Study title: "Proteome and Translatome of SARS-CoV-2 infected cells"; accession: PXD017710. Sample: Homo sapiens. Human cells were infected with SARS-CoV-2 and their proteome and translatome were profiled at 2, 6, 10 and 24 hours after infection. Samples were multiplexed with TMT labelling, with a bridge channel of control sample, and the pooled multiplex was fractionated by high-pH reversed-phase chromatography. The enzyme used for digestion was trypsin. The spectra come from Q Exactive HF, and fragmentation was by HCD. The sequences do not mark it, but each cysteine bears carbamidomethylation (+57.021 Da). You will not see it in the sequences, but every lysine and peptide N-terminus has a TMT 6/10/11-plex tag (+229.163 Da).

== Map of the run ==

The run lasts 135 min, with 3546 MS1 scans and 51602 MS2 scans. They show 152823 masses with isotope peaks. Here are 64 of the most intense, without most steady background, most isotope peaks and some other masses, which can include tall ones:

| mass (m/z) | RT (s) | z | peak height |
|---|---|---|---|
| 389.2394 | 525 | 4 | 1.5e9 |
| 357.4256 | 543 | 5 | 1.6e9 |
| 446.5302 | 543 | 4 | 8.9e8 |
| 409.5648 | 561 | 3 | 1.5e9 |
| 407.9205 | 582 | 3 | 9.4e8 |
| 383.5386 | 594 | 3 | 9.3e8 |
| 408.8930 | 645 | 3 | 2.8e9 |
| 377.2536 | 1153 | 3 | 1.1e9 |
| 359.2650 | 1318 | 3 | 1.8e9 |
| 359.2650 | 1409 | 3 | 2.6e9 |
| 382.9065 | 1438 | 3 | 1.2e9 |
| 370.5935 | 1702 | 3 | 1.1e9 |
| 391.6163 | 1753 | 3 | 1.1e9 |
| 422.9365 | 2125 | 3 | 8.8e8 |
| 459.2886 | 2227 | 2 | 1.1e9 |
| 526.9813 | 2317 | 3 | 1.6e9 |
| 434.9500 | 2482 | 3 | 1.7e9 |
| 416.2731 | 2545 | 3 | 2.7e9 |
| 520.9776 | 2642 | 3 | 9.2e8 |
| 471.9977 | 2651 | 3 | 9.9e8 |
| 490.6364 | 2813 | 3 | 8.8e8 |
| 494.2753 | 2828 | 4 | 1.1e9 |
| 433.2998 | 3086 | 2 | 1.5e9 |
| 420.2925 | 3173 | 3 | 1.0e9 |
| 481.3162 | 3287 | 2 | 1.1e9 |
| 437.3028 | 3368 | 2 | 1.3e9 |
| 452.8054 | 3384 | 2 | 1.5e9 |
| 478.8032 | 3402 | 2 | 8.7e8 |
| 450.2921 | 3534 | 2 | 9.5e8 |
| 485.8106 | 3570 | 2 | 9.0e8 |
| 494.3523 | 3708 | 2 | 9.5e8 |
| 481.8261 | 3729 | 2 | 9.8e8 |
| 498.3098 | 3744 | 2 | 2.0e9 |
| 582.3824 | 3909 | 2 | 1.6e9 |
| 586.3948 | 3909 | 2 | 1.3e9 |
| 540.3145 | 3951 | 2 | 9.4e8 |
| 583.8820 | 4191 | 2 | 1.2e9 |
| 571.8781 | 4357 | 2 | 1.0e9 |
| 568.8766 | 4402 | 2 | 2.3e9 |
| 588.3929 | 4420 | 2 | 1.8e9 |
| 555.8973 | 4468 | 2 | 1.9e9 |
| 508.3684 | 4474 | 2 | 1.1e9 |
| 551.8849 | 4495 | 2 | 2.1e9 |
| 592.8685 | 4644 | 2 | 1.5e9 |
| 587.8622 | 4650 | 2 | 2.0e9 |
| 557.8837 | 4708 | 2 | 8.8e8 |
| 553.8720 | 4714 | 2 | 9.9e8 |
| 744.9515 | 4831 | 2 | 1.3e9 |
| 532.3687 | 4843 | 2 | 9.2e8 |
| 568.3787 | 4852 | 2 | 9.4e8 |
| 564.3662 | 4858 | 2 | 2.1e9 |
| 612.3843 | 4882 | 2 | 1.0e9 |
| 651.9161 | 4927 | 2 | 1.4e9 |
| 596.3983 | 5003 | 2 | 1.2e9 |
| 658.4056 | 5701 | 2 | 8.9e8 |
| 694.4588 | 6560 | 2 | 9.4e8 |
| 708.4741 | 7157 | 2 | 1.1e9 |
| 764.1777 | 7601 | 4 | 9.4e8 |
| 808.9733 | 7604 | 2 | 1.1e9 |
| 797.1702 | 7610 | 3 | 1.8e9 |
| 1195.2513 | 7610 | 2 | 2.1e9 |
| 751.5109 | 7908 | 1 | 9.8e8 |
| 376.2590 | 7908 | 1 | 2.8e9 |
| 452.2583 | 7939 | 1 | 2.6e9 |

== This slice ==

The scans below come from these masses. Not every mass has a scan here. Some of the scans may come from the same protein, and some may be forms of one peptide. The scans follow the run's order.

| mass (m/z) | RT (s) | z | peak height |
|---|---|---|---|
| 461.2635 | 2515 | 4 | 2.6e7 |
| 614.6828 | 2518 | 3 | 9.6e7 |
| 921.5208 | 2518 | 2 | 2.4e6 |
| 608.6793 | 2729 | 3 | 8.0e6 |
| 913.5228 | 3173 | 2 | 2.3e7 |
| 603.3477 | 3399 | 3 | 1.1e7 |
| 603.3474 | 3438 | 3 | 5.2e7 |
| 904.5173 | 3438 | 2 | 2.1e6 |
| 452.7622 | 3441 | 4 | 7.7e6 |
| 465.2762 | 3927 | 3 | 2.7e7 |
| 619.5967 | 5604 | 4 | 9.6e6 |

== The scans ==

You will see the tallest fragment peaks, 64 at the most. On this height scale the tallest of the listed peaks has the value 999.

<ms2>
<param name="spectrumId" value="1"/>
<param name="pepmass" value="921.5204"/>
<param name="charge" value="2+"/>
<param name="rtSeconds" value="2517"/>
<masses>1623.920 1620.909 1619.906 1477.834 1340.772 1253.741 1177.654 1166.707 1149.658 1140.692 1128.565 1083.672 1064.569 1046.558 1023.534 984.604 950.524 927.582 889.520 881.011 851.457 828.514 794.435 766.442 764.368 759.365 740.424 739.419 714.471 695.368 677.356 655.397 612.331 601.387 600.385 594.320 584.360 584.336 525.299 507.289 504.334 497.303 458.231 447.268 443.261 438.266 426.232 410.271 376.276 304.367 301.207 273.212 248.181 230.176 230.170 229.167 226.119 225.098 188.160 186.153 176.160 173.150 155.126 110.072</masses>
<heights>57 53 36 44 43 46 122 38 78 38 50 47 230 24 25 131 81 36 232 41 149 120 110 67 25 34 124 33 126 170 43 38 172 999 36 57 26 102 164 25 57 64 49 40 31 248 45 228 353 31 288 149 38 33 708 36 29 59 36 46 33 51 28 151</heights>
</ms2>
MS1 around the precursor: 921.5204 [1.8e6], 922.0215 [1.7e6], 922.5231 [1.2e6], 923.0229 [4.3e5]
Explained peaks:
| m/z | ion |
|---|---|
| 110.072 | Imm-H |
| 225.098 | internal-HS |
| 226.119 | internal-PQ |
| 230.170 | cleaved tag |
| 273.212 | a1+ |
| 301.207 | b1+ |
| 376.276 | y1+ |
| 410.271 | a2+ |
| 438.266 | b2+ |
| 458.231 | b7++ |
| 497.303 | a3+ |
| 504.334 | y2+ |
| 507.289 | b3-H2O+ |
| 525.299 | b3+ |
| 584.336 | a4+ |
| 584.360 | y3-NH3+ |
| 594.320 | b4-H2O+ |
| 601.387 | y3+ |
| 612.331 | b4+ |
| 695.368 | b5-CH4SO+ |
| 714.471 | y4+ |
| 759.365 | b5+ |
| 794.435 | b6-CH4SO+ |
| 828.514 | y5+ |
| 851.457 | b7-CH4SO+ |
| 889.520 | precursor-CH4SO++ |
| 927.582 | y6+ |
| 950.524 | b8-CH4SO+ |
| 984.604 | y7+ |
| 1064.569 | b9-CH4SO+ |
| 1083.672 | y8+ |
| 1128.565 | b9+ |
| 1166.707 | y9-CH4SO+ |
| 1177.654 | b10-CH4SO+ |
| 1253.741 | y10-CH4SO+ |
| 1340.772 | y11-CH4SO+ |
| 1477.834 | y12-CH4SO+ |
Sequence: AHSSM(+15.99)VGVNLPQK
Probability: 99%

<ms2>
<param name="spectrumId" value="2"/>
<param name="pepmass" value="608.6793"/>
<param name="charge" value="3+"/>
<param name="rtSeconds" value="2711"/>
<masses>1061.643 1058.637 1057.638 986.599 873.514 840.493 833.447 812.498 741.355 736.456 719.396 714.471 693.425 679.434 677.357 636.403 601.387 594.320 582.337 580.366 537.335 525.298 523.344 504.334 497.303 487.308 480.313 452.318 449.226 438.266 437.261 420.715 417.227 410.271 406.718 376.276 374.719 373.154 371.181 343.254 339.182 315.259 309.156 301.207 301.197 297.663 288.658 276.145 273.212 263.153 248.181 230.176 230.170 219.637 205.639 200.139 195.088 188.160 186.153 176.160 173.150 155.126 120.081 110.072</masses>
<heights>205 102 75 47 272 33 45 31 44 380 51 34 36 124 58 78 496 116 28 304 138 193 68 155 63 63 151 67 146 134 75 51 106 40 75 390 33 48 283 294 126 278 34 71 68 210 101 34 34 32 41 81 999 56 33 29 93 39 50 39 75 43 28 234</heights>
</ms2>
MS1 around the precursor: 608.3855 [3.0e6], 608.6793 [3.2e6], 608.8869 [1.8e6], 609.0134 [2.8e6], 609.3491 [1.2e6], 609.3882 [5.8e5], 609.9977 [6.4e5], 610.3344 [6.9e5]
Against scan 1, the neutral mass is about 18.01 Da lighter. Recurring here: that scan's b1+, b2+, b3+, y1+, y2+, y3+ and y4+. Moved by the same mass, divided by the ion's charge: that scan's b4+ to 594.320, b5+ to 741.355, b7++ to 449.226.
Explained peaks:
| m/z | ion |
|---|---|
| 110.072 | Imm-H |
| 219.637 | b2++ |
| 230.170 | cleaved tag |
| 263.153 | b3++ |
| 273.212 | a1+ |
| 288.658 | b4-H2O++ |
| 297.663 | b4++ |
| 301.197 | y3++ |
| 301.207 | b1+ |
| 371.181 | b5++ |
| 373.154 | internal-S(-18.01)M(+15.99)VG |
| 376.276 | y1+ |
| 410.271 | a2+ |
| 420.715 | b6++ |
| 438.266 | b2+ |
| 449.226 | b7++ |
| 487.308 | y2-NH3+ |
| 497.303 | a3+ |
| 504.334 | y2+ |
| 525.298 | b3+ |
| 594.320 | b4+ |
| 601.387 | y3+ |
| 677.357 | b5-CH4SO+ |
| 714.471 | y4+ |
| 741.355 | b5+ |
| 833.447 | b7-CH4SO+ |
Sequence: AHSS(-18.01)M(+15.99)VGVNLPQK
Probability: 90%

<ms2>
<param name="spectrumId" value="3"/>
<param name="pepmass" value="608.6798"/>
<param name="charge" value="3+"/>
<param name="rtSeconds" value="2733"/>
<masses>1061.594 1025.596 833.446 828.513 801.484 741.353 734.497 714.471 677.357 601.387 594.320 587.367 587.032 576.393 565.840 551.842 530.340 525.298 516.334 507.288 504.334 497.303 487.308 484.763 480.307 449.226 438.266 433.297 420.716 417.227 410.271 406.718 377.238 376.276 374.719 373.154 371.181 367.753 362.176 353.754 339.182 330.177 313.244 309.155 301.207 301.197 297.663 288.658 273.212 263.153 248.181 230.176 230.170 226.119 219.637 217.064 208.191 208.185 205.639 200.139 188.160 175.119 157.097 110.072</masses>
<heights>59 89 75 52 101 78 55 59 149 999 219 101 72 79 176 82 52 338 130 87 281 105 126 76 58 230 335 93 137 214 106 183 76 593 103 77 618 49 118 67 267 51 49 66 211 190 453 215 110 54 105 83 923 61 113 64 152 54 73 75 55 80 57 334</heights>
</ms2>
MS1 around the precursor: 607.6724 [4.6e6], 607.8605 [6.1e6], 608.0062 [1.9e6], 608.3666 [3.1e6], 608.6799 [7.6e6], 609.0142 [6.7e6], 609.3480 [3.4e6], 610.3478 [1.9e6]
The same precursor as scan 2 and at about the same time. Shared peaks include that scan's b5++, b6++, b7++, y1+, y2+, y3+, y3++ and y4+.
Explained peaks:
| m/z | ion |
|---|---|
| 110.072 | Imm-H |
| 157.097 | internal-VG |
| 217.064 | internal-S(-18.01)M(+15.99) |
| 219.637 | b2++ |
| 226.119 | internal-PQ |
| 230.170 | cleaved tag |
| 263.153 | b3++ |
| 273.212 | a1+ |
| 288.658 | b4-H2O++ |
| 297.663 | b4++ |
| 301.197 | y3++ |
| 301.207 | b1+ |
| 362.176 | b5-H2O++ |
| 371.181 | b5++ |
| 373.154 | internal-S(-18.01)M(+15.99)VG |
| 376.276 | y1+ |
| 410.271 | a2+ |
| 420.716 | b6++ |
| 438.266 | b2+ |
| 449.226 | b7++ |
| 487.308 | y2-NH3+ |
| 497.303 | a3+ |
| 504.334 | y2+ |
| 507.288 | b3-H2O+ |
| 525.298 | b3+ |
| 594.320 | b4+ |
| 601.387 | y3+ |
| 677.357 | b5-CH4SO+ |
| 714.471 | y4+ |
| 741.353 | b5+ |
| 828.513 | y5+ |
| 833.446 | b7-CH4SO+ |
Sequence: AHSS(-18.01)M(+15.99)VGVNLPQK
Probability: 90%

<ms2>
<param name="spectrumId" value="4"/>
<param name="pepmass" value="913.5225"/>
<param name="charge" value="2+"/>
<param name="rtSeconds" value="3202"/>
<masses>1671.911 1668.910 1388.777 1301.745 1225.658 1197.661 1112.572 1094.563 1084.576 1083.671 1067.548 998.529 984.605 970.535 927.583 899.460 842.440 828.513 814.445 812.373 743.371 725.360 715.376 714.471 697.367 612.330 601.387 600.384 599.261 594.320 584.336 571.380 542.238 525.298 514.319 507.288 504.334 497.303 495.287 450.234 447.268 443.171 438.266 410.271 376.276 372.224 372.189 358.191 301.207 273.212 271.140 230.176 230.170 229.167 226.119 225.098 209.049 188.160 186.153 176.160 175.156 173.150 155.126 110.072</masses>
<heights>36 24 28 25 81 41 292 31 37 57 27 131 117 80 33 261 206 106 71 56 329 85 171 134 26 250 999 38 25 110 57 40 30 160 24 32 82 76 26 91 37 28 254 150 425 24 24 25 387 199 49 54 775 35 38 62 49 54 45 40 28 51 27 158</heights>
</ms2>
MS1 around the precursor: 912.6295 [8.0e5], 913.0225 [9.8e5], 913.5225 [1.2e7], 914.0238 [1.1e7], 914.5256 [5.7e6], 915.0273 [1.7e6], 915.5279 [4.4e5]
Relative to scan 1, this peptide measures about 16.00 Da lighter. Shared peaks include that scan's y1+, y2+, y3+, y4+, y5+, y6+, y7+ and y8+. Shifted by that mass, divided by the ion's charge: scan 1's b5+ to 743.371, b7++ to 450.234, b9+ to 1112.572.
Explained peaks:
| m/z | ion |
|---|---|
| 110.072 | Imm-H |
| 225.098 | internal-HS |
| 226.119 | internal-PQ |
| 230.170 | cleaved tag |
| 271.140 | internal-GVN |
| 273.212 | a1+ |
| 301.207 | b1+ |
| 376.276 | y1+ |
| 410.271 | a2+ |
| 438.266 | b2+ |
| 443.171 | internal-HSSM |
| 450.234 | b7++ |
| 497.303 | a3+ |
| 504.334 | y2+ |
| 507.288 | b3-H2O+ |
| 525.298 | b3+ |
| 584.336 | a4+ |
| 594.320 | b4-H2O+ |
| 601.387 | y3+ |
| 612.330 | b4+ |
| 714.471 | y4+ |
| 715.376 | a5+ |
| 725.360 | b5-H2O+ |
| 743.371 | b5+ |
| 814.445 | a6+ |
| 828.513 | y5+ |
| 842.440 | b6+ |
| 899.460 | b7+ |
| 927.583 | y6+ |
| 970.535 | a8+ |
| 984.605 | y7+ |
| 998.529 | b8+ |
| 1083.671 | y8+ |
| 1084.576 | a9+ |
| 1094.563 | b9-H2O+ |
| 1112.572 | b9+ |
| 1197.661 | a10+ |
| 1225.658 | b10+ |
| 1301.745 | y10+ |
| 1388.777 | y11+ |
Sequence: AHSSMVGVNLPQK
Probability: 99%

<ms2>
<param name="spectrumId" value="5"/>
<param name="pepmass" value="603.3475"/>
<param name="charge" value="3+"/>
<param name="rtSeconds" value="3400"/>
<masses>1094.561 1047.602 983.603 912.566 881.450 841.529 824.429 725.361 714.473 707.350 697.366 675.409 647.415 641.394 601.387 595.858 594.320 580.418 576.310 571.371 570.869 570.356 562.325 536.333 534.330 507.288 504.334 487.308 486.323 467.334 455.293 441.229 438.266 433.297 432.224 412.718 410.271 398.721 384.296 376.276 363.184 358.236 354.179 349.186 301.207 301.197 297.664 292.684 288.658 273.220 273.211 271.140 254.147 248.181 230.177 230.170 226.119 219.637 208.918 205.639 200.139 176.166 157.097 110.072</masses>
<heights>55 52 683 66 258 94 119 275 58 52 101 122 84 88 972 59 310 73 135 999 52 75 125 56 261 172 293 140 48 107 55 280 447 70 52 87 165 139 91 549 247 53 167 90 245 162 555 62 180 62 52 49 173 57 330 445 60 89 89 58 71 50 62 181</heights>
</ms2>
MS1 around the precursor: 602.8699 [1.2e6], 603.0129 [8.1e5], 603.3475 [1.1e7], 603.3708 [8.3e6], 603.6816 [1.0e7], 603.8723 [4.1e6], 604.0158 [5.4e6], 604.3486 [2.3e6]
Relative to scan 2, this peptide measures about 16.00 Da lighter. The peaks in common include that scan's b2++, b4+, b4++, y1+, y2+, y3+, y3++ and y4+. Shifted by that mass, divided by the ion's charge: scan 2's b5+ to 725.361, b5++ to 363.184, b6++ to 412.718, b7++ to 441.229.
Explained peaks:
| m/z | ion |
|---|---|
| 110.072 | Imm-H |
| 157.097 | internal-VG |
| 219.637 | b2++ |
| 226.119 | internal-PQ |
| 230.170 | cleaved tag |
| 254.147 | b3++ |
| 271.140 | internal-GVN |
| 273.211 | a1+ |
| 288.658 | b4-H2O++ |
| 292.684 | y3-NH3++ |
| 297.664 | b4++ |
| 301.197 | y3++ |
| 301.207 | b1+ |
| 354.179 | b5-H2O++ |
| 363.184 | b5++ |
| 376.276 | y1+ |
| 410.271 | a2+ |
| 412.718 | b6++ |
| 432.224 | b7-H2O++ |
| 438.266 | b2+ |
| 441.229 | b7++ |
| 486.323 | y2-H2O+ |
| 487.308 | y2-NH3+ |
| 504.334 | y2+ |
| 507.288 | b3+ |
| 576.310 | b4-H2O+ |
| 594.320 | b4+ |
| 601.387 | y3+ |
| 697.366 | a5+ |
| 707.350 | b5-H2O+ |
| 714.473 | y4+ |
| 725.361 | b5+ |
| 824.429 | b6+ |
| 881.450 | b7+ |
| 1094.561 | b9+ |
Sequence: AHS(-18.01)SMVGVNLPQK
Probability: 85%
Alternative assignments: AHSS(-18.01)MVGVNLPQK [5%]
The peaks do not settle the modification site.

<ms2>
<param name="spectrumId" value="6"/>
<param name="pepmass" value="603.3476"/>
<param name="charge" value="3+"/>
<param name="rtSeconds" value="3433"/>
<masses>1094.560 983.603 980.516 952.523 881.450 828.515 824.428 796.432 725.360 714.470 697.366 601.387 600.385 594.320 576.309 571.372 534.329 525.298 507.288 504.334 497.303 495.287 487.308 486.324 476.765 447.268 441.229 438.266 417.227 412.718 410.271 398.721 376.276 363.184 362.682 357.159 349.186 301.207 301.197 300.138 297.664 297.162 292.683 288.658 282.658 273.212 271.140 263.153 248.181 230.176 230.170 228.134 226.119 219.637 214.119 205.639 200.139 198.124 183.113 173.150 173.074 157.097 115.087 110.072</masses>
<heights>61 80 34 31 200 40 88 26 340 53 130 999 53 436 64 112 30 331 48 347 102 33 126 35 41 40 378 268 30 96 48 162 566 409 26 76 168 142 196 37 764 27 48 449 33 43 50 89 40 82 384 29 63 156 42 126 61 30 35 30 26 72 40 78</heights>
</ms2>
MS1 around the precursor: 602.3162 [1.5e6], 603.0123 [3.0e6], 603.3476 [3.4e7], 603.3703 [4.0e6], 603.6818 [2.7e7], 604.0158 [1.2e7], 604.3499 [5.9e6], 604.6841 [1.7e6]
The same precursor as scan 5. A modification may sit on another residue here, which would move the fragments between the two sites. The peaks in common include that scan's b7+, b7++, b9+, y1+, y2+, y3+, y3++ and y4+.
Explained peaks:
| m/z | ion |
|---|---|
| 110.072 | Imm-H |
| 157.097 | internal-VG |
| 198.124 | internal-PQ-CO |
| 200.139 | internal-NL-CO |
| 214.119 | internal-VN |
| 219.637 | b2++ |
| 226.119 | internal-PQ |
| 228.134 | internal-NL |
| 230.170 | cleaved tag |
| 263.153 | b3++ |
| 271.140 | internal-GVN |
| 273.212 | a1+ |
| 288.658 | b4-H2O++ |
| 292.683 | y3-NH3++ |
| 297.664 | b4++ |
| 300.138 | internal-S(-18.01)MV |
| 301.197 | y3++ |
| 301.207 | b1+ |
| 357.159 | internal-S(-18.01)MVG |
| 363.184 | b5++ |
| 376.276 | y1+ |
| 410.271 | a2+ |
| 412.718 | b6++ |
| 438.266 | b2+ |
| 441.229 | b7++ |
| 486.324 | y2-H2O+ |
| 487.308 | y2-NH3+ |
| 497.303 | a3+ |
| 504.334 | y2+ |
| 507.288 | b3-H2O+ |
| 525.298 | b3+ |
| 576.309 | b4-H2O+ |
| 594.320 | b4+ |
| 601.387 | y3+ |
| 697.366 | a5+ |
| 714.470 | y4+ |
| 725.360 | b5+ |
| 796.432 | a6+ |
| 824.428 | b6+ |
| 828.515 | y5+ |
| 881.450 | b7+ |
| 952.523 | a8+ |
| 980.516 | b8+ |
| 1094.560 | b9+ |
Sequence: AHSS(-18.01)MVGVNLPQK
Probability: 90%

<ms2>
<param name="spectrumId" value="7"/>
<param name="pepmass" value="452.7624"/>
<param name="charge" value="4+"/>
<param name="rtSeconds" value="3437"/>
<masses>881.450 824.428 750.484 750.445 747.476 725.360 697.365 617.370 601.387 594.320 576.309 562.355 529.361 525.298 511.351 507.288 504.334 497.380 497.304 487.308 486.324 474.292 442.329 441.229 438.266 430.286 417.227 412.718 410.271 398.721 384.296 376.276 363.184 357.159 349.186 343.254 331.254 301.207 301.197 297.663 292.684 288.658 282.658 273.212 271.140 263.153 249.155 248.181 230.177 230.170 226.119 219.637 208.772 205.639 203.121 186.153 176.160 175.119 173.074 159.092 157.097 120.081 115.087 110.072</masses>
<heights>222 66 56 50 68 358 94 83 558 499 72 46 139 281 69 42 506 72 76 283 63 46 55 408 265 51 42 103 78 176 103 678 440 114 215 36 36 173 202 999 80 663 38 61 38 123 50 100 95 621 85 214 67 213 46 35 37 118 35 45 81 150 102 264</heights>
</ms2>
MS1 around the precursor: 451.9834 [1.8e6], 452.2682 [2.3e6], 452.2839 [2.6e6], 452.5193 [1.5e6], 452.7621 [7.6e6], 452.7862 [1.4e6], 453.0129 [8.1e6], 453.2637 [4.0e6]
Same neutral mass as scan 5, at another charge. A modification may sit on another residue here, which would move the fragments between the two sites. Recurring here: that scan's b6+, b6++, b7+, b7++, y1+, y2+, y3+ and y3++.
Explained peaks:
| m/z | ion |
|---|---|
| 110.072 | Imm-H |
| 157.097 | internal-VG |
| 219.637 | b2++ |
| 226.119 | internal-PQ |
| 230.170 | cleaved tag |
| 263.153 | b3++ |
| 271.140 | internal-GVN |
| 273.212 | a1+ |
| 288.658 | b4-H2O++ |
| 292.684 | y3-NH3++ |
| 297.663 | b4++ |
| 301.197 | y3++ |
| 301.207 | b1+ |
| 357.159 | internal-S(-18.01)MVG |
| 363.184 | b5++ |
| 376.276 | y1+ |
| 410.271 | a2+ |
| 412.718 | b6++ |
| 438.266 | b2+ |
| 441.229 | b7++ |
| 486.324 | y2-H2O+ |
| 487.308 | y2-NH3+ |
| 497.304 | a3+ |
| 504.334 | y2+ |
| 507.288 | b3-H2O+ |
| 525.298 | b3+ |
| 576.309 | b4-H2O+ |
| 594.320 | b4+ |
| 601.387 | y3+ |
| 697.365 | a5+ |
| 725.360 | b5+ |
| 824.428 | b6+ |
| 881.450 | b7+ |
Sequence: AHSS(-18.01)MVGVNLPQK
Probability: 90%

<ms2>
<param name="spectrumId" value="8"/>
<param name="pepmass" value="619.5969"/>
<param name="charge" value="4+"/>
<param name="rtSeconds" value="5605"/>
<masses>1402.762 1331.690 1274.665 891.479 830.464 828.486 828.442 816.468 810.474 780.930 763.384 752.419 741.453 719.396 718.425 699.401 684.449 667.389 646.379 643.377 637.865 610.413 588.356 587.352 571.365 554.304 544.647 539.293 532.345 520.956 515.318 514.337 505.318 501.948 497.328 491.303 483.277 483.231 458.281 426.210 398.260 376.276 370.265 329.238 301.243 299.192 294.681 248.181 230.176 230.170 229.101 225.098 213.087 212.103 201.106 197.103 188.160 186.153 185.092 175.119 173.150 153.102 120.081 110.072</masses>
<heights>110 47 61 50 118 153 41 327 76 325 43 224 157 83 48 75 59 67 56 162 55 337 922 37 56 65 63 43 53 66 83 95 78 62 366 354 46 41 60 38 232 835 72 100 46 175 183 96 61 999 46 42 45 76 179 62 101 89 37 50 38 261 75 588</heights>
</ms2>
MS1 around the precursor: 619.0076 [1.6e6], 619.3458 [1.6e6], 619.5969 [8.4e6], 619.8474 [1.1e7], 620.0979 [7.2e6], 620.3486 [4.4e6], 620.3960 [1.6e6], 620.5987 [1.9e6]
Explained peaks:
| m/z | ion |
|---|---|
| 110.072 | Imm-H |
| 185.092 | internal-PD-CO |
| 197.103 | internal-SH-CO |
| 201.106 | internal-PM-CO |
| 213.087 | internal-PD |
| 225.098 | internal-SH |
| 229.101 | internal-PM |
| 230.170 | cleaved tag |
| 294.681 | y3++ |
| 299.192 | b1+ |
| 370.265 | a2+ |
| 376.276 | y1+ |
| 398.260 | b2+ |
| 426.210 | internal-GRPD |
| 483.277 | b7++ |
| 491.303 | y2+ |
| 497.328 | b3+ |
| 501.948 | b12+++ |
| 520.956 | b13+++ |
| 588.356 | y3+ |
| 610.413 | b4+ |
| 637.865 | b10-NH3++ |
| 646.379 | b10++ |
| 719.396 | y4+ |
| 741.453 | b5+ |
| 752.419 | b12++ |
| 780.930 | b13++ |
| 810.474 | b6-H2O+ |
| 828.486 | b6+ |
| 830.464 | b14++ |
Sequence: S(-18.01)VVLMSHLGRPDGVPMPDK
Probability: 90%

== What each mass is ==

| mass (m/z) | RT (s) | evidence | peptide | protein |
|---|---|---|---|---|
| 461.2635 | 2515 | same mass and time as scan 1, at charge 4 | AHSSM(+15.99)VGVNLPQK | PGK1 |
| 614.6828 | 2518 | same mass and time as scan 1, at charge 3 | AHSSM(+15.99)VGVNLPQK | PGK1 |
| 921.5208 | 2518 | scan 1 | AHSSM(+15.99)VGVNLPQK | PGK1 |
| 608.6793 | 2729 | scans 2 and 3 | AHSS(-18.01)M(+15.99)VGVNLPQK | PGK1 |
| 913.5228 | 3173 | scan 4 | AHSSMVGVNLPQK | PGK1 |
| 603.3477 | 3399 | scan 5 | AHS(-18.01)SMVGVNLPQK (site uncertain) | PGK1 |
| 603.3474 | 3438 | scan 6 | AHSS(-18.01)MVGVNLPQK | PGK1 |
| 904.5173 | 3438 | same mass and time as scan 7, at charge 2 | AHSS(-18.01)MVGVNLPQK | PGK1 |
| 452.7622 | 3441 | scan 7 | AHSS(-18.01)MVGVNLPQK | PGK1 |
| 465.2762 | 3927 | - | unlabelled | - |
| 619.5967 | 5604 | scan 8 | S(-18.01)VVLMSHLGRPDGVPMPDK | PGK1 |

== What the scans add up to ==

- Scans 1, 2, 3, 4, 5, 6, 7 and 8: 2 peptides of Phosphoglycerate kinase 1 (PGK1, P00558). These scans cover residues 57-75 and 172-184 of its 417 residues.